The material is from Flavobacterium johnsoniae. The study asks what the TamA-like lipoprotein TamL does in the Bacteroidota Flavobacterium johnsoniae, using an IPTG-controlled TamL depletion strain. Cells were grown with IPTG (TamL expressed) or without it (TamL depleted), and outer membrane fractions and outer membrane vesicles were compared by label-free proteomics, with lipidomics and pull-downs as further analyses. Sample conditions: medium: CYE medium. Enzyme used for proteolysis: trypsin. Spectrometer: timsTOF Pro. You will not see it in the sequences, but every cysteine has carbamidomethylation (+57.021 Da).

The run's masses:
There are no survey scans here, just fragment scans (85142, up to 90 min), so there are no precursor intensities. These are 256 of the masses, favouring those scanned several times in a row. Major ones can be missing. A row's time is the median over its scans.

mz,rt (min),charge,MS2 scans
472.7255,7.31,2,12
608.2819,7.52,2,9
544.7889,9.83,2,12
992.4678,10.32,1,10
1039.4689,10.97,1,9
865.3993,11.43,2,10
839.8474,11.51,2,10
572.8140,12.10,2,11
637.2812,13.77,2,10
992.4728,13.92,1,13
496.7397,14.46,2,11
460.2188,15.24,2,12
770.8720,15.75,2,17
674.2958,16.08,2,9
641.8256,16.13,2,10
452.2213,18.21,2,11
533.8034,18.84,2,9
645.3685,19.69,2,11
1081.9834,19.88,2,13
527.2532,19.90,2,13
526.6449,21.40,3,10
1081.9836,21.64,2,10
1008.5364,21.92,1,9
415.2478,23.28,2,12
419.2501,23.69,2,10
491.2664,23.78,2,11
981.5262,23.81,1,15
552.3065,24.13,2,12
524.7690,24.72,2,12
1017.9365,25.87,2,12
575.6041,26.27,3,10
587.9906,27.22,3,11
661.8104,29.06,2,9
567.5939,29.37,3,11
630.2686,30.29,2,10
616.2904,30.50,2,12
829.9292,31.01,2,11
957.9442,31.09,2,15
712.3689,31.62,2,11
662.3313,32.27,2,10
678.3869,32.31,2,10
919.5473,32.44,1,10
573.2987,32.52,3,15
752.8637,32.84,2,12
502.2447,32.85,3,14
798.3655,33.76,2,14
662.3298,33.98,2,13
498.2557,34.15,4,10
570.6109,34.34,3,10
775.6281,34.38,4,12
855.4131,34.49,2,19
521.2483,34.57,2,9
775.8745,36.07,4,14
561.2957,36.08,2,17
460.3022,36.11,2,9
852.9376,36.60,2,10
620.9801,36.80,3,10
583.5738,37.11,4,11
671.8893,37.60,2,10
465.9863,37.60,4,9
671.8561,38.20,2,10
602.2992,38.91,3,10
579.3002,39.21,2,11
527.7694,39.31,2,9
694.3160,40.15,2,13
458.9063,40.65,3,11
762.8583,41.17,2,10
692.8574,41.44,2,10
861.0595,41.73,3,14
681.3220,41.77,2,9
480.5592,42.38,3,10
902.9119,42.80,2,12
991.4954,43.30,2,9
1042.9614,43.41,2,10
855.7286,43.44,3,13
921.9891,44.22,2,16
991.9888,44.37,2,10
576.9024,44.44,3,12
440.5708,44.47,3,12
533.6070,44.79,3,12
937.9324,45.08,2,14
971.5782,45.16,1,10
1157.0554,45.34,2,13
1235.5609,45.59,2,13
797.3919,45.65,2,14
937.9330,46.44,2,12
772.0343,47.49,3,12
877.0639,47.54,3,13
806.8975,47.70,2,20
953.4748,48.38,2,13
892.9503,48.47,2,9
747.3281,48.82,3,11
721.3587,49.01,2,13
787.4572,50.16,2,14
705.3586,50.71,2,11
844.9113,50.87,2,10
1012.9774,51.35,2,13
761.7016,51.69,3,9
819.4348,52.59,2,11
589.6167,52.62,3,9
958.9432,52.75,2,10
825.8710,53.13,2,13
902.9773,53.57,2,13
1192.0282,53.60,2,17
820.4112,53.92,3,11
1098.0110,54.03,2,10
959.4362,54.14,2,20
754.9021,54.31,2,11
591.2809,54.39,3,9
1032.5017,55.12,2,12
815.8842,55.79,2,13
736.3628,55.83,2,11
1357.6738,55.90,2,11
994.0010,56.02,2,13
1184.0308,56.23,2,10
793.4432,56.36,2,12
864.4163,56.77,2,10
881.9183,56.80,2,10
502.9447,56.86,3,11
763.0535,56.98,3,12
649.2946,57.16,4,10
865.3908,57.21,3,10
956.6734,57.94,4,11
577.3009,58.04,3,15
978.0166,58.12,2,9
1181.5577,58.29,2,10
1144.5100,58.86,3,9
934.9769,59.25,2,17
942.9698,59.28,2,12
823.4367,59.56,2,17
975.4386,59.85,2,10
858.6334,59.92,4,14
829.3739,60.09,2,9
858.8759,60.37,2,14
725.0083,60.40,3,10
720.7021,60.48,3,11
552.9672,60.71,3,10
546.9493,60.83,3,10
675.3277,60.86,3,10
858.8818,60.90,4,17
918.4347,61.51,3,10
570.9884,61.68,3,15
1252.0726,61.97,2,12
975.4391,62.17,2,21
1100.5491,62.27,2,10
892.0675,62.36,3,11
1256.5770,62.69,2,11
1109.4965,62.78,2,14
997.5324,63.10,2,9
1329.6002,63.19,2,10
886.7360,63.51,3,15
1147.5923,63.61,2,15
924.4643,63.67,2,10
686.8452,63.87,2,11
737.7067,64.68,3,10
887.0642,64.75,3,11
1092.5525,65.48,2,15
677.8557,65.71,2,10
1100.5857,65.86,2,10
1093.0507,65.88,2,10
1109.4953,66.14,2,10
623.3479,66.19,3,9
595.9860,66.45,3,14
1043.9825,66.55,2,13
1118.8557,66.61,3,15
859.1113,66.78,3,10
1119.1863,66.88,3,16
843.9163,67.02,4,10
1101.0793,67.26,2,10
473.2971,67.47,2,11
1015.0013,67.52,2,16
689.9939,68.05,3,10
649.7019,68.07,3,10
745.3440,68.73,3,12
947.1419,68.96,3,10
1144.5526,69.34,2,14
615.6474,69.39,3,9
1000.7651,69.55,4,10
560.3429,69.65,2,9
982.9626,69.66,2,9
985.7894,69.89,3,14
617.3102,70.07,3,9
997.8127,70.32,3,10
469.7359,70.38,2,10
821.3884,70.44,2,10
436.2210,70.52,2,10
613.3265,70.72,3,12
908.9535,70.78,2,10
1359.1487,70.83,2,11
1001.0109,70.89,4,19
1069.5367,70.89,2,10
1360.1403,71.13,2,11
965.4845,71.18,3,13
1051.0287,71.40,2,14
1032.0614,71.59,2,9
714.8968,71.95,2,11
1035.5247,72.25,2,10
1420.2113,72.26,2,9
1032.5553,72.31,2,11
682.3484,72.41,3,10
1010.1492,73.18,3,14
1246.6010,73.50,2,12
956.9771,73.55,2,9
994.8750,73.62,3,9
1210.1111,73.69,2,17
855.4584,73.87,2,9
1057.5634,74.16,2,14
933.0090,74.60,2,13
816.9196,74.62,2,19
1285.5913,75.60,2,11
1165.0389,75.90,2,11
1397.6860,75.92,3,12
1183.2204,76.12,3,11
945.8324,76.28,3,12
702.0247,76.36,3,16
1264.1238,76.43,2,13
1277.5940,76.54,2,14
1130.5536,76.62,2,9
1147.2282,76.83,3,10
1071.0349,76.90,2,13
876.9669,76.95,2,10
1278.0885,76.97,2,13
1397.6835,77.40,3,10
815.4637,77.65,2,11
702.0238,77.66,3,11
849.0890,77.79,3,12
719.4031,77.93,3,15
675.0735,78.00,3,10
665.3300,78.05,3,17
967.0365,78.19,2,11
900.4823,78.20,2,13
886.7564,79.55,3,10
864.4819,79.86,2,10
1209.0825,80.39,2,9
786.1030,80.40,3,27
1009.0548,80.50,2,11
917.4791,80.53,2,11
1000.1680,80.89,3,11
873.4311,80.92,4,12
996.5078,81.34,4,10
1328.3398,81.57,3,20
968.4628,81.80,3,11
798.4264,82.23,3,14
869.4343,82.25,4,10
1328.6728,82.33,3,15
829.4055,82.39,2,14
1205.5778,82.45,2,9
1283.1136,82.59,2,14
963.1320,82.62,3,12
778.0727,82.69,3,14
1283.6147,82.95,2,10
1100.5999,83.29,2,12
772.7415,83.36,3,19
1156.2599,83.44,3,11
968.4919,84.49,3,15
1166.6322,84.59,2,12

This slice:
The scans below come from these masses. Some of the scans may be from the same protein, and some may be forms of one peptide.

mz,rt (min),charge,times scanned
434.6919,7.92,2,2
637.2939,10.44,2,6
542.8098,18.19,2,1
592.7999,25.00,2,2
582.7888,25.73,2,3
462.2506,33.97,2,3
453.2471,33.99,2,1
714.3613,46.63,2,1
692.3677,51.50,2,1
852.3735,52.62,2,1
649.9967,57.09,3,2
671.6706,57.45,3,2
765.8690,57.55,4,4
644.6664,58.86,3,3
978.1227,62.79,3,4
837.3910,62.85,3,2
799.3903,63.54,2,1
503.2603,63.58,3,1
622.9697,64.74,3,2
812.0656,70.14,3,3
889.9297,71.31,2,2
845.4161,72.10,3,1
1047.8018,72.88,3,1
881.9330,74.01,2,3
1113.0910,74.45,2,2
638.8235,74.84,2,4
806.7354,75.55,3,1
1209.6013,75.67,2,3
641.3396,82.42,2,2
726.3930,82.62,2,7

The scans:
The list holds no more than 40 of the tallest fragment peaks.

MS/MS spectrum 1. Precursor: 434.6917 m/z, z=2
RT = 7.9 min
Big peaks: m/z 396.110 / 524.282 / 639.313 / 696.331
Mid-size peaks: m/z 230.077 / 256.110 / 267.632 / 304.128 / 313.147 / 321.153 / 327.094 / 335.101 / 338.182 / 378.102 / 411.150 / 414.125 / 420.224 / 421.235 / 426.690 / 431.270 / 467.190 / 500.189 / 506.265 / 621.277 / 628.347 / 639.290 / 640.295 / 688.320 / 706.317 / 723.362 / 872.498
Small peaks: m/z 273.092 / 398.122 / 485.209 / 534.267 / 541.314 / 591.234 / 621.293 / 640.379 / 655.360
Fragment assignments:
- y2 +YR, 338.182
- y4 +SV, 524.282
- y5 +D, 639.313
- y6 +G, 696.331
- b3 +GDG, 230.077
- y2-NH3, 321.153
- y3-NH3, 420.224
- y5-H2O, 621.293
- b4-H2O, 327.094
- b5-H2O, 414.125
Likeliest peptide: GDGDSVYR (confidence 0.99)
Source protein: succinate dehydrogenase (SAMN05444388_109143, A0A1M5S6G5)

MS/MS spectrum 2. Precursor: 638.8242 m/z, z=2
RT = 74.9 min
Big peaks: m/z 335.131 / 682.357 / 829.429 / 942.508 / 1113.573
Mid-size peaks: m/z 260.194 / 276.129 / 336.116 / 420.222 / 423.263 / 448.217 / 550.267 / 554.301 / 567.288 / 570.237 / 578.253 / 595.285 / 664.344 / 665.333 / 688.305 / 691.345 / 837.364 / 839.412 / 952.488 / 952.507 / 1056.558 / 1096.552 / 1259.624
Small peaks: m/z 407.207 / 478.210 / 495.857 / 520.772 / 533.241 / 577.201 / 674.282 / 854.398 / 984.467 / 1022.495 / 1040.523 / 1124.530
Fragment assignments:
- y2 +LK, 260.194
- y3 +Y, 423.263
- y4 +M, 554.301
- y5 +Q, 682.357
- y6 +F, 829.429
- y7 +L, 942.508
- y8 +N, 1056.558
- y9 +G, 1113.573
- b3 +YGN, 335.131
- b4 +L, 448.217
- b5 +F, 595.285
- b7 +QM, 854.398
- y5-NH3, 665.333
- y9-NH3, 1096.552
- b5-NH3, 578.253
- b7-NH3, 837.364
- a4, 420.222
- a5, 567.288
- int. FQMY, 570.237
Likeliest peptide: YGNLFQMYLK (confidence 0.99)
Source protein: succinate dehydrogenase (SAMN05444388_109143, A0A1M5S6G5)

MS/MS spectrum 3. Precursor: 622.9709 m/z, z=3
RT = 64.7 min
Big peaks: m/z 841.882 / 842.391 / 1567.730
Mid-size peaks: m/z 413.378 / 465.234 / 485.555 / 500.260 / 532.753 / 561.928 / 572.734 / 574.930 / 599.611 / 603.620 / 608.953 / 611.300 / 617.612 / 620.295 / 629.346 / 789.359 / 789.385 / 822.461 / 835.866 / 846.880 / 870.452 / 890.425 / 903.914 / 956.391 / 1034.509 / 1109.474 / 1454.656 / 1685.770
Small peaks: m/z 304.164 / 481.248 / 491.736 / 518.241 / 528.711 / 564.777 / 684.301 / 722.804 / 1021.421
Fragment assignments:
- y2 +ER, 304.164
- y6, 842.391
- y10²⁺, 684.301
- y11 +S, 1454.656
- y12 +L, 1567.730
- y13²⁺ +D, 841.882
- b5, 500.260
- b14²⁺, 846.880
- b6-H2O, 611.300
Likeliest peptide: AIDLSEEE[-18.0106]RDYFLER (confidence 0.25); alternatively AIDLSEE[-18.0106]ERDYFLER (confidence 0.25); alternatively AIDLSE[-18.0106]EERDYFLER (confidence 0.15); alternatively AIDLSEEERD[-18.0106]YFLER (confidence 0.10)
Source protein: succinate dehydrogenase (SAMN05444388_109143, A0A1M5S6G5), if the peptide is right

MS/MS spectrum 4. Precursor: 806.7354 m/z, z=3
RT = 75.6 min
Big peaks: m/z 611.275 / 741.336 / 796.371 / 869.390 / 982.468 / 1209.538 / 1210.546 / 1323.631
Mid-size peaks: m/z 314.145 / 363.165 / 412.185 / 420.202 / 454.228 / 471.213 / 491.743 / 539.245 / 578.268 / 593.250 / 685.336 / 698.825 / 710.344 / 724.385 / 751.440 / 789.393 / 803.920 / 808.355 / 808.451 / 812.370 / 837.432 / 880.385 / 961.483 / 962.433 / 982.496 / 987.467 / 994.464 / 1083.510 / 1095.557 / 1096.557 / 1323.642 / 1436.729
Fragment assignments:
- y3 +MNR, 420.202
- y5 +SA, 578.268
- y6 +Y, 741.336
- y7 +A, 812.370
- y8 +G, 869.390
- y9 +L, 982.468
- y9²⁺, 491.743
- y10 +L, 1095.557
- b3 +TFY, 412.185
- b5 +AQ, 611.275
- b7 +GQ, 796.371
- b11, 1210.546
- b12 +L, 1323.631
- b13 +L, 1436.729
- b8-NH3, 880.385
- int. QGQ, 314.145
- int. YAQ, 363.165
- y10 M+1, 1096.557
Likeliest peptide: TFYAQGQTGQQLLLGAYSAMNR (confidence 0.99)
Source protein: succinate dehydrogenase (SAMN05444388_109143, A0A1M5S6G5)

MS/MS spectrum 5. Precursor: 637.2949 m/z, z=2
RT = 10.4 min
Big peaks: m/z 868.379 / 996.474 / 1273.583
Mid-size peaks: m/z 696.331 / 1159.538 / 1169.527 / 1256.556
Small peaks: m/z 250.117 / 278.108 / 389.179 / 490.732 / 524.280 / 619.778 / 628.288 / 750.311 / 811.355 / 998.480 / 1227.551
Fragment assignments:
- y4, 524.280
- y6 +GD, 696.331
- y7 +D, 811.355
- y8 +G, 868.379
- y9 +K, 996.474
- y10 +Y, 1159.538
- b2 +NY, 278.108
- b7, 750.311
- b3-NH3, 389.179
- a2, 250.117
- precursor-H2O²⁺, 628.288
- precursor, 1273.583
Likeliest peptide: NYKGDGDSVYR (confidence 0.99)
Source protein: succinate dehydrogenase (SAMN05444388_109143, A0A1M5S6G5)

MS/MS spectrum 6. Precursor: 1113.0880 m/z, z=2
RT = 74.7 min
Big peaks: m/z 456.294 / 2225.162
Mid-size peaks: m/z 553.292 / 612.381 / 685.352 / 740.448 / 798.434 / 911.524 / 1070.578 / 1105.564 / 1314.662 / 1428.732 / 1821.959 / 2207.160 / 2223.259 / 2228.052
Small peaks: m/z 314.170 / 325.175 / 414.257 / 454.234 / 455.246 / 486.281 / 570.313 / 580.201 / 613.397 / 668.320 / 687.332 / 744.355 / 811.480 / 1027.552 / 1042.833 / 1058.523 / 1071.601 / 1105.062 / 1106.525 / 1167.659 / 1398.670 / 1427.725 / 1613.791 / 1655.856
Fragment assignments:
- y4, 456.294
- y6 +GV, 612.381
- y7 +Q, 740.448
- y8 +A, 811.480
- y10 +CV, 1070.578
- y12 +DQ[+0.9840], 1314.662
- y13 +I, 1427.725
- b3 +LAE, 314.170
- b7, 685.352
- b8 +I, 798.434
- b9 +I, 911.524
- b15, 1613.791
- b6-H2O, 553.292
- b7-NH3, 668.320
- precursor, 2225.162
Likeliest peptide: LAEVSANIIDQ[+0.9840]CVAQGVPLAR (confidence 0.90)
Source protein: succinate dehydrogenase (SAMN05444388_109143, A0A1M5S6G5)

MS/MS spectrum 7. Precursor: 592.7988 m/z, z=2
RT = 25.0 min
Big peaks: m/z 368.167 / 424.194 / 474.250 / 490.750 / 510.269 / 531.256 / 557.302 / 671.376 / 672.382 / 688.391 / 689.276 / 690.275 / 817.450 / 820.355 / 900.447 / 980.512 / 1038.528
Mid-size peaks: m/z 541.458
Fragment assignments:
- y6, 688.391
- y7 +E, 817.450
- y8 +Y, 980.512
- y8²⁺, 490.750
- b3 +FGY, 368.167
- y5-H2O, 557.302
- y6-NH3, 671.376
- y9-H2O²⁺, 510.269
Likeliest peptide: FGYELNGEKK (confidence 0.90)
Source protein: Saccharopine dehydrogenase, NADP-dependent (SAMN05444388_101580, A0A1M5GVA2)

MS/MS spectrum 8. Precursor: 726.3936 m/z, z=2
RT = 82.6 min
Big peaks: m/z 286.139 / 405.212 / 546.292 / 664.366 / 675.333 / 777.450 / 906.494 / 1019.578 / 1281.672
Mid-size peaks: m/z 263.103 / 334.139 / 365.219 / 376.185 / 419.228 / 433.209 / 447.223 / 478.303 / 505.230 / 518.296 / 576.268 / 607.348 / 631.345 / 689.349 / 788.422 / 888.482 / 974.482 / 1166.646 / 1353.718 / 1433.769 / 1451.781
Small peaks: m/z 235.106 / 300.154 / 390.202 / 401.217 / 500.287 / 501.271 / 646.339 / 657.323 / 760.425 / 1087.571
Fragment assignments:
- y3 +FAK, 365.219
- y4 +L, 478.303
- y5 +E, 607.348
- y6 +G, 664.366
- y7 +L, 777.450
- y8 +E, 906.494
- y9 +L, 1019.578
- y10 +F, 1166.646
- y11 +D, 1281.672
- b3 +VAD, 286.139
- b4 +F, 433.209
- b5 +L, 546.292
- b6 +E, 675.333
- b7 +L, 788.422
- b9 +GE, 974.482
- b10 +L, 1087.571
- y7-NH3, 760.425
- y8-H2O, 888.482
- b6-H2O, 657.323
- a4, 405.212
- a5, 518.296
- precursor, 1451.781
- int. DF-CO, 235.106
- int. DF, 263.103
- int. ELG, 300.154
- int. ADF, 334.139
- int. DFL, 376.185
- int. FLE, 390.202
- int. ADFL, 447.223
- int. DFLE, 505.230
Likeliest peptide: VADFLELGELFAK (confidence 0.99)
Source protein: succinate dehydrogenase (SAMN05444388_109143, A0A1M5S6G5)

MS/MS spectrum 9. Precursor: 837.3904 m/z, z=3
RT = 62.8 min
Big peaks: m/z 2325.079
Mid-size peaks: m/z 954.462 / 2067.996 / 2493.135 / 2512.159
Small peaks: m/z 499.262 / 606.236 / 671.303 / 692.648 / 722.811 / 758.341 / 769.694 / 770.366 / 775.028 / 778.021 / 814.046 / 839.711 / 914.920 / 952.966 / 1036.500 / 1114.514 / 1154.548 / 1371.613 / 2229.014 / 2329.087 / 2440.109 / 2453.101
Fragment assignments:
- y4, 499.262
- y6 +GD, 671.303
- y7 +S, 758.341
- y9 +PV, 954.462
- y17²⁺, 952.966
- y18 +Y, 2067.996
- y19²⁺ +C, 1114.514
- y20 +P, 2325.079
- b5, 606.236
Likeliest peptide: ANPCYTQIHPTCIPVSGDHQSK (confidence 0.90)
Source protein: succinate dehydrogenase (SAMN05444388_109143, A0A1M5S6G5)

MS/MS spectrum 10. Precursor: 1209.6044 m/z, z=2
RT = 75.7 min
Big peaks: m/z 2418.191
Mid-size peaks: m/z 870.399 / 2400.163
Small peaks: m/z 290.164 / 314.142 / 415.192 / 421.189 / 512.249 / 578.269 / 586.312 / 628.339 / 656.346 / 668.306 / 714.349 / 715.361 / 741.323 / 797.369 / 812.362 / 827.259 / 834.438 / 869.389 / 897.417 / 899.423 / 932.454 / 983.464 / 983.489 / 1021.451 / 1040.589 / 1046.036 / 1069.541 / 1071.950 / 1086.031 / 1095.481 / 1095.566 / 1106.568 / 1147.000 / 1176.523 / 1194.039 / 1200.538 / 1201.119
The same neutral mass as scan 4, in a different charge state and at about the same time. Recurring here: that scan's y5, y6, y7, y8 and y10.
Fragment assignments:
- y5, 578.269
- y6 +Y, 741.323
- y7 +A, 812.362
- y8 +G, 869.389
- y10 +LL, 1095.566
- b6, 668.306
- b8 +QT, 897.417
- precursor, 2418.191
Likeliest peptide: TFYAQGQTGQQLLLGAYSAMNR (confidence 0.90)
Source protein: succinate dehydrogenase (SAMN05444388_109143, A0A1M5S6G5)

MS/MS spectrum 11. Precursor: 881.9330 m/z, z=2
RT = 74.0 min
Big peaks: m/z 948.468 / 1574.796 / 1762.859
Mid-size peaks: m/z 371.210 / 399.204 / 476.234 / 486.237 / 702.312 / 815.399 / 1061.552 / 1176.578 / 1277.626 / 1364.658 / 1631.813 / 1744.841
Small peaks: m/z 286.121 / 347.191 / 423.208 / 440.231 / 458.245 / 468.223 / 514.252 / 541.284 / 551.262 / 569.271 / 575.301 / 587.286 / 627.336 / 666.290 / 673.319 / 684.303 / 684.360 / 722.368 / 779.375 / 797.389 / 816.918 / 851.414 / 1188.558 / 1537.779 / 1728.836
Fragment assignments:
- y3 +AEK, 347.191
- y4 +E, 476.234
- y5 +V, 575.301
- y6 +F, 722.368
- y7 +E, 851.414
- y8 +P, 948.468
- y9 +L, 1061.552
- y10 +D, 1176.578
- y11 +T, 1277.626
- y12 +S, 1364.658
- y14 +PI, 1574.796
- y15 +G, 1631.813
- b3 +MGP, 286.121
- b4 +I, 399.204
- b5 +S, 486.237
- b6 +T, 587.286
- b7 +D, 702.312
- b8 +L, 815.399
- b11 +PEF, 1188.558
- b5-H2O, 468.223
- b6-H2O, 569.271
- b7-H2O, 684.303
- b8-H2O, 797.389
- a4, 371.210
- a5, 458.245
- precursor, 1762.859
- int. PISTD, 514.252
- int. PISTDL, 627.336
- int. PEFVEA, 673.319
Likeliest peptide: MGPISTDLPEFVEAEK (confidence 0.99)
Source protein: succinate dehydrogenase (SAMN05444388_109143, A0A1M5S6G5)

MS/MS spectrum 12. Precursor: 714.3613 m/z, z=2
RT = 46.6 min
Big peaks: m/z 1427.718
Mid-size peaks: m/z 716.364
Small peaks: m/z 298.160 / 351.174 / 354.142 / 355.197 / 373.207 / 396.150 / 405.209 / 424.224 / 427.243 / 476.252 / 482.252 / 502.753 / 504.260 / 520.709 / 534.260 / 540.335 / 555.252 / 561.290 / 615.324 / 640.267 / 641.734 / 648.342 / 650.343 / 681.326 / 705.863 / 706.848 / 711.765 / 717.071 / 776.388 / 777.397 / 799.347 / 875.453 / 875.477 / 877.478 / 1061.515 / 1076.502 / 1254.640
Fragment assignments:
- b4, 534.260
- b6 +LE, 776.388
- b7 +V, 875.453
- b8²⁺ +E, 502.753
- b9 +G, 1061.515
Likeliest peptide: RTEFLEVEGYGK (confidence 0.90)
Source protein: Saccharopine dehydrogenase, NADP-dependent (SAMN05444388_101580, A0A1M5GVA2)

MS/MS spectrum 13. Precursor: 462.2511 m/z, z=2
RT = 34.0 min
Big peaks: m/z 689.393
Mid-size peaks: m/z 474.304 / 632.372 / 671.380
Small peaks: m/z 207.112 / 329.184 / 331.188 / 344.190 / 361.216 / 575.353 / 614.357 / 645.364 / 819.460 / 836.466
Fragment assignments:
- y3 +VSR, 361.216
- y4 +L, 474.304
- y5 +T, 575.353
- y6 +G, 632.372
- y7 +G, 689.393
- y8 +F, 836.466
- y3-NH3, 344.190
- y6-H2O, 614.357
- y7-H2O, 671.380
- a2, 207.112
- int. GGTL, 329.184
Likeliest peptide: SFGGTLVSR (confidence 0.99)
Source protein: succinate dehydrogenase (SAMN05444388_109143, A0A1M5S6G5)

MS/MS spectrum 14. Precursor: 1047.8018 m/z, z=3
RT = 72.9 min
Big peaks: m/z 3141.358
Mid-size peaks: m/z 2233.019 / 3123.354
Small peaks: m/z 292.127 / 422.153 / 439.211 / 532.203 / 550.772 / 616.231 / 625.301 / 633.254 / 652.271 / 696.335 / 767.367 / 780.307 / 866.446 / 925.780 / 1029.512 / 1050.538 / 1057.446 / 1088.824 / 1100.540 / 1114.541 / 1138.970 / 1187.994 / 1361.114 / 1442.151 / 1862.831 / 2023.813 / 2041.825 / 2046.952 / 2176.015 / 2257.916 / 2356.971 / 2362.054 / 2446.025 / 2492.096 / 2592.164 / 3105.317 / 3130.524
Fragment assignments:
- y3 +EYK, 439.211
- y4 +W, 625.301
- y5 +A, 696.335
- y6 +A, 767.367
- y7 +V, 866.446
- y8 +Y, 1029.512
- y9 +A, 1100.540
- y9²⁺, 550.772
- y15, 1862.831
- y17 +AL, 2046.952
- y18 +E, 2176.015
- y19 +G, 2233.019
- y20 +E, 2362.054
- y22 +TE, 2592.164
- y24²⁺ +YQ, 1442.151
- b3 +EEY, 422.153
- b6 +QTE, 780.307
- b17, 2041.825
- b20²⁺ +AYV, 1187.994
- b21 +A, 2446.025
- b4-H2O, 532.203
- b5-H2O, 633.254
- b17-H2O, 2023.813
- b19-H2O, 2257.916
- b20-H2O, 2356.971
- precursor, 3141.358
Likeliest peptide: EEYQTEEGEALRDDDNFAYVAAWEYK (confidence 0.90)
Source protein: succinate dehydrogenase (SAMN05444388_109143, A0A1M5S6G5)

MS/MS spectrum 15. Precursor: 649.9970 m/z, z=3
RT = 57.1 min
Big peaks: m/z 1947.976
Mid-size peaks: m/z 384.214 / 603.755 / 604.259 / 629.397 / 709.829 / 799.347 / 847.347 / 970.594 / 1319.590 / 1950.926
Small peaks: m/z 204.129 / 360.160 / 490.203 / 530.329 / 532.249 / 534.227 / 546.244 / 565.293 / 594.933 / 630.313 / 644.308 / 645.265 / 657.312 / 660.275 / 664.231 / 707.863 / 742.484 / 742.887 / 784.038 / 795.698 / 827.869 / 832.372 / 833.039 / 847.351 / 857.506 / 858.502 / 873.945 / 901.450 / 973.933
Fragment assignments:
- y5, 530.329
- y6 +V, 629.397
- y7 +I, 742.484
- y8 +D, 857.506
- y9 +L, 970.594
- b6, 847.351
- b8²⁺ +ML, 546.244
- b9²⁺ +D, 603.755
- b10 +I, 1319.590
- b11²⁺ +V, 709.829
- b15²⁺, 901.450
- precursor, 1947.976
- int. MLD, 360.160
- b9²⁺ M+1, 604.259
Likeliest peptide: M[+15.9949]YNRHEMLDIVIVNGK (confidence 0.85)
Source protein: succinate dehydrogenase (SAMN05444388_109143, A0A1M5S6G5)

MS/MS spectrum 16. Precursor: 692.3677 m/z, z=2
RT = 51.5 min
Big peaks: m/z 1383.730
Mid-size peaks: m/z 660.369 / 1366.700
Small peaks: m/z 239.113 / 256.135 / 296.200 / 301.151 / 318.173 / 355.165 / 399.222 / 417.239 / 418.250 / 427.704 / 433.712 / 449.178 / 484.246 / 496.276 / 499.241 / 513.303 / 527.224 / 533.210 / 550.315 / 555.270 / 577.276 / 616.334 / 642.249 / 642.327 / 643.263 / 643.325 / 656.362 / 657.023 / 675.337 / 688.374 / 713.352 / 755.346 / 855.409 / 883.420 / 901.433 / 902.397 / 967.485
Fragment assignments:
- y3 +NGK, 318.173
- y4 +V, 417.239
- b4, 527.224
- b5 +D, 642.249
- b7²⁺ +IV, 427.704
- b8 +I, 967.485
- b8²⁺, 484.246
- y3-NH3, 301.151
- y5-NH3, 513.303
- a2, 239.113
Likeliest peptide: HEM[+15.9949]LDIVIVNGK (confidence 0.90)
Source protein: succinate dehydrogenase (SAMN05444388_109143, A0A1M5S6G5)

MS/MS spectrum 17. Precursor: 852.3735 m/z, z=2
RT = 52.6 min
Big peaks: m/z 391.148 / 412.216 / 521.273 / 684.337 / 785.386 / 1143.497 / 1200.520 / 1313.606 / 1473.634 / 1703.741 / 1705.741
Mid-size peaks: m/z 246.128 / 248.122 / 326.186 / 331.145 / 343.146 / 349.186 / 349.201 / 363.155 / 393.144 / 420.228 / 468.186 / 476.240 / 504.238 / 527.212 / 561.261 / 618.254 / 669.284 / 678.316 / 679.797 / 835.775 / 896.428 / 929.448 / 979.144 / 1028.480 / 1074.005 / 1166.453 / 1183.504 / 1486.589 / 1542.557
Fragment assignments:
- y3 +MAK, 349.186
- y4 +A, 420.228
- y5 +T, 521.273
- y6 +Y, 684.337
- y7 +T, 785.386
- y9 +DQ, 1028.480
- y10 +D, 1143.497
- y11 +G, 1200.520
- y12 +I, 1313.606
- y13 +C, 1473.634
- b3 +MVC, 391.148
- b4 +I, 504.238
- b5 +G, 561.261
- b13, 1486.589
- y8-NH3, 896.428
- y11-NH3, 1183.504
- b10-NH3, 1166.453
- a3, 363.155
- precursor, 1703.741
- int. CIG, 331.145
Likeliest peptide: MVCIGDDQTYTAMAK (confidence 0.99)
Source protein: Saccharopine dehydrogenase, NADP-dependent (SAMN05444388_101580, A0A1M5GVA2)

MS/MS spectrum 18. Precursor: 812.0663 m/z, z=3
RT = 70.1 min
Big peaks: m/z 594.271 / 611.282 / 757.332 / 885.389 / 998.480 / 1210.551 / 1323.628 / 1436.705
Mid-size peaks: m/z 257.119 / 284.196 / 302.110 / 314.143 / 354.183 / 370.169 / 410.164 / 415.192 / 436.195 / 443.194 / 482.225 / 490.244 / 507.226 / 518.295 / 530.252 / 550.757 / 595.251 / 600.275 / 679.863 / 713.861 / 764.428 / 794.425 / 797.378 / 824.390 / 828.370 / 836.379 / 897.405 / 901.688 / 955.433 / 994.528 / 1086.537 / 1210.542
Against scan 4, the neutral mass is about 15.99 Da heavier. Shared peaks include that scan's b5, b11, b12 and b13. Shifted by that mass: that scan's y3 to 436.195, y5 to 594.271, y6 to 757.332, y7 to 828.370, y8 to 885.389.
Fragment assignments:
- y3 +M[+15.9949]NR, 436.195
- y4 +A, 507.226
- y5 +S, 594.271
- y6 +Y, 757.332
- y7 +A, 828.370
- y8 +G, 885.389
- y8²⁺, 443.194
- y9 +L, 998.480
- b5, 611.282
- b8 +GQT, 897.405
- b11 +GQQ, 1210.551
- b12 +L, 1323.628
- b13 +L, 1436.705
- y6-H2O²⁺, 370.169
- int. LLG, 284.196
- int. QGQT, 415.192
Likeliest peptide: TFYAQGQTGQQLLLGAYSAM[+15.9949]NR (confidence 0.99)
Source protein: succinate dehydrogenase (SAMN05444388_109143, A0A1M5S6G5)

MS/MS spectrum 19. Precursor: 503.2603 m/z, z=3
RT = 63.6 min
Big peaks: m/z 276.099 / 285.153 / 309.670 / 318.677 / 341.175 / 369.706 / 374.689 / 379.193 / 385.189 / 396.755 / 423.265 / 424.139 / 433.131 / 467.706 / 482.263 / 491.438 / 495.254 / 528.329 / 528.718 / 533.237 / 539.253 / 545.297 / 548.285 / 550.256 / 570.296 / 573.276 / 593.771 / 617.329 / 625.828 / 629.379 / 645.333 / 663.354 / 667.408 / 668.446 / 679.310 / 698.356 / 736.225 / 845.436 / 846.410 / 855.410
Fragment assignments:
- y3 +YLK, 423.265
- y4 +M[+15.9949], 570.296
- y5 +Q, 698.356
- y6 +F, 845.436
- b3 +SKY, 379.193
- b5 +GN, 550.256
- b6 +L, 663.354
- b5-NH3, 533.237
- b6-H2O, 645.333
Likeliest peptide: SKYGNLFQM[+15.9949]YLK (confidence 0.99)
Source protein: succinate dehydrogenase (SAMN05444388_109143, A0A1M5S6G5)

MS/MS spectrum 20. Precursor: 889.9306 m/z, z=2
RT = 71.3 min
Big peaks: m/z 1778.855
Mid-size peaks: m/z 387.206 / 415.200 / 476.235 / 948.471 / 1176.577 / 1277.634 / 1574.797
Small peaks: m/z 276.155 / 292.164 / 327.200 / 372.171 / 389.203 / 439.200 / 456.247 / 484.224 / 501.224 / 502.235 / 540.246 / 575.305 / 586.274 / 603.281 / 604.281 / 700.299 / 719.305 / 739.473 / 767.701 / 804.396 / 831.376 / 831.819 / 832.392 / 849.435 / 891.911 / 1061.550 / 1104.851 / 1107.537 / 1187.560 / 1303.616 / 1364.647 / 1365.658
Against scan 11, this peptide measures about 16.00 Da heavier. Recurring here: that scan's y4, y5, y8, y9, y10, y11, y12 and y14. Moved by the same mass: scan 11's b4 to 415.200, b5 to 502.235, b6 to 603.281.
Fragment assignments:
- y2 +EK, 276.155
- y4 +EA, 476.235
- y5 +V, 575.305
- y8 +PEF, 948.471
- y9 +L, 1061.550
- y10 +D, 1176.577
- y11 +T, 1277.634
- y12 +S, 1364.647
- y14 +PI, 1574.797
- b4, 415.200
- b5 +S, 502.235
- b6 +T, 603.281
- b12, 1303.616
- b5-H2O, 484.224
- b7-H2O, 700.299
- a4, 387.206
- precursor, 1778.855
- y12 M+1, 1365.658
Likeliest peptide: M[+15.9949]GPISTDLPEFVEAEK (confidence 0.99)
Source protein: succinate dehydrogenase (SAMN05444388_109143, A0A1M5S6G5)

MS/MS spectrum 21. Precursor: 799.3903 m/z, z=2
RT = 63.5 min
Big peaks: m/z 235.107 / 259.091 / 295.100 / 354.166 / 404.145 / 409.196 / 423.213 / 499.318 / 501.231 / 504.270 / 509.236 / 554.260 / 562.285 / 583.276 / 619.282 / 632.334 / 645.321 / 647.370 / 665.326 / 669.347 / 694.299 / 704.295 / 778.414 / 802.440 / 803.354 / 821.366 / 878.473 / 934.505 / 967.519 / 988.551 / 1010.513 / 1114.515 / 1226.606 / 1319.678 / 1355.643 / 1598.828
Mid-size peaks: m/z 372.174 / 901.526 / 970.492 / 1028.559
Fragment assignments:
- y5, 665.326
- y6 +I, 778.414
- y8 +GV, 934.505
- y10 +EY, 1226.606
- y11 +E, 1355.643
- b3 +ELE, 372.174
- y4-NH3, 501.231
- b3-H2O, 354.166
Likeliest peptide: ELEEYGVIFNEQK (confidence 0.90)
Source protein: Saccharopine dehydrogenase, NADP-dependent (SAMN05444388_101580, A0A1M5GVA2)

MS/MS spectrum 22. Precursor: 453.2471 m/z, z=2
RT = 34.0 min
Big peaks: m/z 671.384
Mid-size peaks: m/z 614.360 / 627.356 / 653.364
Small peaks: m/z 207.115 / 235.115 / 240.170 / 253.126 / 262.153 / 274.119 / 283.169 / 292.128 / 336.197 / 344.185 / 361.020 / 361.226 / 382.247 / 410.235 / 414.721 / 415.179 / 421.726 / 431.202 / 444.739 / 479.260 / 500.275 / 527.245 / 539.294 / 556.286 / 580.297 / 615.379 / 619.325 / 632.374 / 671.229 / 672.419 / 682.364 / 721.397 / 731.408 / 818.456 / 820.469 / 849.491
Compared with scan 13, this peptide measures about 18.01 Da lighter. Recurring here: scan 13's y3. Shifted by that mass: that scan's y6 to 614.360, y7 to 671.384, y8 to 818.456.
Fragment assignments:
- y2 +SR, 262.153
- y3 +V, 361.226
- y6 +GT[-18.0106]L, 614.360
- y7 +G, 671.384
- y7²⁺, 336.197
- y8 +F, 818.456
- b3 +SFG, 292.128
- y7-H2O, 653.364
- b3-H2O, 274.119
- a2, 207.115
- precursor-NH3²⁺, 444.739
Likeliest peptide: SFGGT[-18.0106]LVSR (confidence 0.85)
Source protein: succinate dehydrogenase (SAMN05444388_109143, A0A1M5S6G5)

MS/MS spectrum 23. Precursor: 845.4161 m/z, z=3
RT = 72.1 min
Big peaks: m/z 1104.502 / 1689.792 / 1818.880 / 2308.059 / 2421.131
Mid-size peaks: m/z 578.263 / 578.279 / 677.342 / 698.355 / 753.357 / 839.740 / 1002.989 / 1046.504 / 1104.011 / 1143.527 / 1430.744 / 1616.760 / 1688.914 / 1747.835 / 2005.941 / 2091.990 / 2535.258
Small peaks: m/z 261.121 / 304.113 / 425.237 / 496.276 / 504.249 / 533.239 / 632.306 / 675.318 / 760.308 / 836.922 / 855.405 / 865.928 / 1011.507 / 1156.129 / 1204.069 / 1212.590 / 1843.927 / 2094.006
Fragment assignments:
- y4, 578.279
- y5 +V, 677.342
- y12²⁺, 753.357
- y14 +LE, 1747.835
- y15 +A, 1818.880
- y16²⁺ +W, 1002.989
- y17 +S, 2091.990
- y17²⁺, 1046.504
- y18²⁺ +D, 1104.011
- y19 +T, 2308.059
- y20 +L, 2421.131
- y13-H2O, 1616.760
- b4-H2O, 425.237
- b6-H2O, 698.355
- b9-H2O, 1011.507
- precursor-NH3³⁺, 839.740
- int. TDS, 304.113
Likeliest peptide: ILTDSWALEPEDKDMIVMYHK (confidence 0.99)
Source protein: Saccharopine dehydrogenase, NADP-dependent (SAMN05444388_101580, A0A1M5GVA2)

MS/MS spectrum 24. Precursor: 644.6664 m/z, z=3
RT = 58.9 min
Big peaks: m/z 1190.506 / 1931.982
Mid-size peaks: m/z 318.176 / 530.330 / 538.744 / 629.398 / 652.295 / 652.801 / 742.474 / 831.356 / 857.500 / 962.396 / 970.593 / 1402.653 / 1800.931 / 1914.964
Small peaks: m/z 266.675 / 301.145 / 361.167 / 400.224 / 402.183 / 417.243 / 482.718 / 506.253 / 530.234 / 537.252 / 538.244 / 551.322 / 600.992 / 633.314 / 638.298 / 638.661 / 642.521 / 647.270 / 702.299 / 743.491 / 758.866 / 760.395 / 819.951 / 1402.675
Against scan 15, the neutral mass is about 15.99 Da lighter. Recurring here: scan 15's y5, y6, y7, y8 and y9. Shifted by that mass, divided by the ion's charge: scan 15's b6 to 831.356, b8²⁺ to 538.244.
Fragment assignments:
- y3 +NGK, 318.176
- y4 +V, 417.243
- y5 +I, 530.330
- y6 +V, 629.398
- y7 +I, 742.474
- y8 +D, 857.500
- y9 +L, 970.593
- y10²⁺ +M, 551.322
- y15, 1800.931
- b6, 831.356
- b7 +M, 962.396
- b8²⁺ +L, 538.244
- b9 +D, 1190.506
- b10²⁺ +I, 652.295
- b11 +V, 1402.653
- y4-NH3, 400.224
- precursor-H2O³⁺, 638.661
- precursor, 1931.982
- int. NRHE, 537.252
- b10²⁺ M+1, 652.801
Likeliest peptide: MYNRHEMLDIVIVNGK (confidence 0.99)
Source protein: succinate dehydrogenase (SAMN05444388_109143, A0A1M5S6G5)

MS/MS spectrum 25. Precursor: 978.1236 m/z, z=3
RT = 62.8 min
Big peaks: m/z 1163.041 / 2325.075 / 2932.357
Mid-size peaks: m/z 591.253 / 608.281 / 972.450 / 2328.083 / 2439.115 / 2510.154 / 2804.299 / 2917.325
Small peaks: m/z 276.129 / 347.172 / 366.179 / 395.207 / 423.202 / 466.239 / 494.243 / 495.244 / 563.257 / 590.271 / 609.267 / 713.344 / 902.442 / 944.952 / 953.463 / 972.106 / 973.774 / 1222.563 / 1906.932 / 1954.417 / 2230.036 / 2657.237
Fragment assignments:
- y13²⁺, 713.344
- y16²⁺ +QIH, 902.442
- y20, 2325.075
- y20²⁺, 1163.041
- y21 +N, 2439.115
- y22 +A, 2510.154
- y23 +F, 2657.237
- y24 +F, 2804.299
- b3 +GAF, 276.129
- b4 +F, 423.202
- b5 +A, 494.243
- b6 +N, 608.281
- b6-H2O, 590.271
- b6-NH3, 591.253
- a4, 395.207
- precursor-H2O³⁺, 972.106
- precursor-NH3³⁺, 972.450
- precursor, 2932.357
- int. AFF, 366.179
Likeliest peptide: GAFFANPCYTQIHPTCIPVSGDHQSK (confidence 0.90)
Source protein: succinate dehydrogenase (SAMN05444388_109143, A0A1M5S6G5)

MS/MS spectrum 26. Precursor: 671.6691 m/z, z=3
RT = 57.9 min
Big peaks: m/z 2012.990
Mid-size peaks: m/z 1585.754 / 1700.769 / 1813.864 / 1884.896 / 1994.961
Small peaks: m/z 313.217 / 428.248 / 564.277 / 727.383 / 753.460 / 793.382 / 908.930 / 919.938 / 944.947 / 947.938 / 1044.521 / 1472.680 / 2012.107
Fragment assignments:
- y5, 727.383
- y8²⁺ +ERD, 564.277
- y11 +SEE, 1472.680
- y12 +L, 1585.754
- y12²⁺, 793.382
- y13 +D, 1700.769
- y14 +I, 1813.864
- y15 +A, 1884.896
- b4, 428.248
- b15²⁺, 919.938
- precursor, 2012.990
Likeliest peptide: KAIDLSEEERDYFLER (confidence 0.99)
Source protein: succinate dehydrogenase (SAMN05444388_109143, A0A1M5S6G5)

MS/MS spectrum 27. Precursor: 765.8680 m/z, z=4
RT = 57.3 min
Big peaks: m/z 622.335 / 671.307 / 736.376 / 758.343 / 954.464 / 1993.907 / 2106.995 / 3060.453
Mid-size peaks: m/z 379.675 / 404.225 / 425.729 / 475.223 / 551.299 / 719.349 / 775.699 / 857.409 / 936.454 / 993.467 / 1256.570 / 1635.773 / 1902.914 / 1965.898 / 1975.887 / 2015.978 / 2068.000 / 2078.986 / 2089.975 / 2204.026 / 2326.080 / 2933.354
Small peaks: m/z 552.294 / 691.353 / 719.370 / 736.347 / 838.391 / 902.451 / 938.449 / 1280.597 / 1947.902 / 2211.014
Relative to scan 25, the neutral mass is about 128.09 Da heavier. Shared peaks include scan 25's y16²⁺. Moved by the same mass: that scan's b3 to 404.225 (b4 here), b4 to 551.299 (b5 here), b5 to 622.335 (b6 here), b6 to 736.376 (b7 here).
Fragment assignments:
- y6, 671.307
- y7 +S, 758.343
- y7²⁺, 379.675
- y8 +V, 857.409
- y9 +P, 954.464
- y16²⁺, 902.451
- y18 +YT, 2068.000
- y20³⁺ +PC, 775.699
- b4, 404.225
- b5 +F, 551.299
- b6 +A, 622.335
- b7 +N, 736.376
- b9 +PC, 993.467
- b14, 1635.773
- b17 +PTC, 1993.907
- b18 +I, 2106.995
- b19 +P, 2204.026
- y9-H2O, 936.454
- y19-NH3, 2211.014
- b7-NH3, 719.349
- b17-H2O, 1975.887
- b18-NH3, 2089.975
- a18, 2078.986
- precursor, 3060.453
Likeliest peptide: KGAFFANPCYTQIHPTCIPVSGDHQSK (confidence 0.90)
Source protein: succinate dehydrogenase (SAMN05444388_109143, A0A1M5S6G5)

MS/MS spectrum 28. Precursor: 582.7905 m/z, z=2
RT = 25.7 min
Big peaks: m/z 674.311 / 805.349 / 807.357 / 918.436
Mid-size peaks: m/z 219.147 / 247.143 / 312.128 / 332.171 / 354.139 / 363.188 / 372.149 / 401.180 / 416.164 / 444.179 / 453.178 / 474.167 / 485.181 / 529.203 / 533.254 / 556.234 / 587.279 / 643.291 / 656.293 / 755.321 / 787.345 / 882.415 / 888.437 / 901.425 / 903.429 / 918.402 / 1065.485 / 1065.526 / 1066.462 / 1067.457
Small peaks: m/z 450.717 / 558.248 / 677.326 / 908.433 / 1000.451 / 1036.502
Fragment assignments:
- y3 +SEK, 363.188
- y5 +SH, 587.279
- y6 +S, 674.311
- y7 +M, 805.349
- y8 +L, 918.436
- y9²⁺ +F, 533.254
- b2 +VF, 247.143
- y6-H2O, 656.293
- y7-H2O, 787.345
- y8-H2O²⁺, 450.717
- b9-H2O, 1000.451
- a2, 219.147
- int. SSH, 312.128
- int. HSE, 354.139
Likeliest peptide: VFLMSSHSEK (confidence 0.99)
Source protein: Putative tRNA (cytidine(34)-2'-O)-methyltransferase (Fjoh_0078, A5FNU8)

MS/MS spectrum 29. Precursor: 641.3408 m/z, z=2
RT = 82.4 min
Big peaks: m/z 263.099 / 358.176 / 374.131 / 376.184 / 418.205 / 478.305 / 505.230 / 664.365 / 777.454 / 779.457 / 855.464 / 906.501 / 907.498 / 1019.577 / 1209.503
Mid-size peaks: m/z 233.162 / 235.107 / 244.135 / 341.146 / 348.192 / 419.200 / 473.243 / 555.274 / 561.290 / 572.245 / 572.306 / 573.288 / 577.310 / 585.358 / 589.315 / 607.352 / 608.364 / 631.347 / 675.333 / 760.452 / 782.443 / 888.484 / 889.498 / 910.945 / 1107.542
Against scan 8, the neutral mass is about 170.11 Da lighter. The peaks in common include that scan's y4, y5, y6, y7, y8 and y9. Moved by the same mass: scan 8's b4 to 263.099 (b2 here), b5 to 376.184 (b3 here), b6 to 505.230 (b4 here).
Fragment assignments:
- y4, 478.305
- y5 +E, 607.352
- y6 +G, 664.365
- y7 +L, 777.454
- y8 +E, 906.501
- y9 +L, 1019.577
- b2 +DF, 263.099
- b3 +L, 376.184
- b4 +E, 505.230
- b6 +LG, 675.333
- y8-H2O, 888.484
- b3-H2O, 358.176
- a2, 235.107
- a3, 348.192
Likeliest peptide: DFLELGELFAK (confidence 0.99)
Source protein: succinate dehydrogenase (SAMN05444388_109143, A0A1M5S6G5)

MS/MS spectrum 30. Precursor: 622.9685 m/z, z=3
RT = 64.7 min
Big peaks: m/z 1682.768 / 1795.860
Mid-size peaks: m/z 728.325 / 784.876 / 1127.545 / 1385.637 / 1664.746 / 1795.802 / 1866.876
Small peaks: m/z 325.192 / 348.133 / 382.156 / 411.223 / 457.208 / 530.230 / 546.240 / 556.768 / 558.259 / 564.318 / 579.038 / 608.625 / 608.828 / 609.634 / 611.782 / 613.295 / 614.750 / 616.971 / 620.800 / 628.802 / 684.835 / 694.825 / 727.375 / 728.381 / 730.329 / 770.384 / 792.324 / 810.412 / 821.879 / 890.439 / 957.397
Fragment assignments:
- y4, 564.318
- y5 +Y, 727.375
- y8 +ERD, 1127.545
- y9²⁺ +E, 628.802
- y10 +E, 1385.637
- y13 +DLS[-18.0106], 1682.768
- y14 +I, 1795.860
- y13-H2O, 1664.746
- precursor-H2O³⁺, 616.971
- int. IDLS[-18.0106], 411.223
Likeliest peptide: AIDLS[-18.0106]EEERDYFLER (confidence 0.50); alternatively AID[-18.0106]LSEEERDYFLER (confidence 0.35)
Source protein: succinate dehydrogenase (SAMN05444388_109143, A0A1M5S6G5)

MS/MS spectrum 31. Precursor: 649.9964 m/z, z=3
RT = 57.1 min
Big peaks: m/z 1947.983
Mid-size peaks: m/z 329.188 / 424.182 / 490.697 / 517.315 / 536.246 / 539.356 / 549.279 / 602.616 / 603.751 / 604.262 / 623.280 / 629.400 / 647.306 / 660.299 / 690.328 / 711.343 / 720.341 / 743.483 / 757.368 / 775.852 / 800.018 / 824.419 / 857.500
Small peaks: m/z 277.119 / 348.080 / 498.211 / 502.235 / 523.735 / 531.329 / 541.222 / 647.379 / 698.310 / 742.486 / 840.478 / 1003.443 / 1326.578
Same precursor as scan 15 and at about the same time. The peaks in common include scan 15's b9²⁺, y6, y7 and y8.
Fragment assignments:
- y6, 629.400
- y7 +I, 742.486
- y8 +D, 857.500
- b6²⁺, 424.182
- b9²⁺ +MLD, 603.751
- b10²⁺ +I, 660.299
- y8-NH3, 840.478
- b12-H2O²⁺, 757.368
- precursor, 1947.983
Likeliest peptide: M[+15.9949]YNRHEMLDIVIVNGK (confidence 0.85)
Source protein: succinate dehydrogenase (SAMN05444388_109143, A0A1M5S6G5)

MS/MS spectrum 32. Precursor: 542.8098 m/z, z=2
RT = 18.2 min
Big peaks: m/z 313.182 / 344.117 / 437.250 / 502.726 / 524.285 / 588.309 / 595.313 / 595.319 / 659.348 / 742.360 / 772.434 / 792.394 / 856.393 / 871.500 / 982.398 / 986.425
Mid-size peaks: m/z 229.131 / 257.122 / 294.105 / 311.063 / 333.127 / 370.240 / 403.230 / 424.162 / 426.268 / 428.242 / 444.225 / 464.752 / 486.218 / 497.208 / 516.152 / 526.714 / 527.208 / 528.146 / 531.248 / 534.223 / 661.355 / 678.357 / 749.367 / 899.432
Fragment assignments:
- y5, 403.230
- y7 +GQ, 588.309
- y8 +A, 659.348
- y9 +L, 772.434
- y10 +V, 871.500
- b3 +NVV, 313.182
- b4 +L, 426.268
Likeliest peptide: NVVLAGQGGAAK (confidence 0.90)
Source protein: Saccharopine dehydrogenase, NADP-dependent (SAMN05444388_101580, A0A1M5GVA2)

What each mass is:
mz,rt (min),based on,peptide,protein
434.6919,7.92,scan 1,GDGDSVYR,succinate dehydrogenase (A0A1M5S6G5)
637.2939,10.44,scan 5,NYKGDGDSVYR,succinate dehydrogenase (A0A1M5S6G5)
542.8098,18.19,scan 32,NVVLAGQGGAAK,"Saccharopine dehydrogenase, NADP-dependent (A0A1M5GVA2)"
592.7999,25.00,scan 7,FGYELNGEKK,"Saccharopine dehydrogenase, NADP-dependent (A0A1M5GVA2)"
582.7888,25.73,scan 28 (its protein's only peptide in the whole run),VFLMSSHSEK,Putative tRNA (cytidine(34)-2'-O)-methyltransferase (A5FNU8) (rests on one peptide)
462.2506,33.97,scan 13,SFGGTLVSR,succinate dehydrogenase (A0A1M5S6G5)
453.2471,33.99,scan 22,SFGGT[-18.0106]LVSR,succinate dehydrogenase (A0A1M5S6G5)
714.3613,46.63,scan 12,RTEFLEVEGYGK,"Saccharopine dehydrogenase, NADP-dependent (A0A1M5GVA2)"
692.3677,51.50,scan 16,HEM[+15.9949]LDIVIVNGK,succinate dehydrogenase (A0A1M5S6G5)
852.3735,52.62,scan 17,MVCIGDDQTYTAMAK,"Saccharopine dehydrogenase, NADP-dependent (A0A1M5GVA2)"
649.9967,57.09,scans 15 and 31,M[+15.9949]YNRHEMLDIVIVNGK,succinate dehydrogenase (A0A1M5S6G5)
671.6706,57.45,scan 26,KAIDLSEEERDYFLER,succinate dehydrogenase (A0A1M5S6G5)
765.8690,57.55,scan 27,KGAFFANPCYTQIHPTCIPVSGDHQSK,succinate dehydrogenase (A0A1M5S6G5)
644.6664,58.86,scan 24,MYNRHEMLDIVIVNGK,succinate dehydrogenase (A0A1M5S6G5)
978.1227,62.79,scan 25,GAFFANPCYTQIHPTCIPVSGDHQSK,succinate dehydrogenase (A0A1M5S6G5)
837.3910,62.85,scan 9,ANPCYTQIHPTCIPVSGDHQSK,succinate dehydrogenase (A0A1M5S6G5)
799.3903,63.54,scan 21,ELEEYGVIFNEQK,"Saccharopine dehydrogenase, NADP-dependent (A0A1M5GVA2)"
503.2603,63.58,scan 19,SKYGNLFQM[+15.9949]YLK,succinate dehydrogenase (A0A1M5S6G5)
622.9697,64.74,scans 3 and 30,AIDLS[-18.0106]EEERDYFLER (site uncertain),succinate dehydrogenase (A0A1M5S6G5)
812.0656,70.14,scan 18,TFYAQGQTGQQLLLGAYSAM[+15.9949]NR,succinate dehydrogenase (A0A1M5S6G5)
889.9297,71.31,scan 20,M[+15.9949]GPISTDLPEFVEAEK,succinate dehydrogenase (A0A1M5S6G5)
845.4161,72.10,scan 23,ILTDSWALEPEDKDMIVMYHK,"Saccharopine dehydrogenase, NADP-dependent (A0A1M5GVA2)"
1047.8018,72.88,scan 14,EEYQTEEGEALRDDDNFAYVAAWEYK,succinate dehydrogenase (A0A1M5S6G5)
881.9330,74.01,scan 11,MGPISTDLPEFVEAEK,succinate dehydrogenase (A0A1M5S6G5)
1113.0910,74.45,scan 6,LAEVSANIIDQ[+0.9840]CVAQGVPLAR,succinate dehydrogenase (A0A1M5S6G5)
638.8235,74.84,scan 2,YGNLFQMYLK,succinate dehydrogenase (A0A1M5S6G5)
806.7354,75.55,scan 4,TFYAQGQTGQQLLLGAYSAMNR,succinate dehydrogenase (A0A1M5S6G5)
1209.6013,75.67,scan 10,TFYAQGQTGQQLLLGAYSAMNR,succinate dehydrogenase (A0A1M5S6G5)
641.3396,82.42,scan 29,DFLELGELFAK,succinate dehydrogenase (A0A1M5S6G5)
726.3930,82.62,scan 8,VADFLELGELFAK,succinate dehydrogenase (A0A1M5S6G5)

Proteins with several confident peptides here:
- Scans 1, 2, 4, 5, 6, 8, 9, 10, 11, 13, 14, 15, 16, 18, 19, 20, 22, 24, 25, 26, 27, 29, 30 and 31: 18 peptides of succinate dehydrogenase (SAMN05444388_109143, A0A1M5S6G5). These scans cover residues 85-95, 116-136, 146-176, 185-200, 253-279, 311-326, 400-411, 494-509, 588-600 and 615-640 of its 666 residues. Scan 3 may belong here too.
- Scans 7, 12, 17, 21, 23 and 32: 6 peptides of Saccharopine dehydrogenase, NADP-dependent (SAMN05444388_101580, A0A1M5GVA2). These scans cover residues 180-191, 209-220, 343-373, 379-393 and 431-443 of its 454 residues.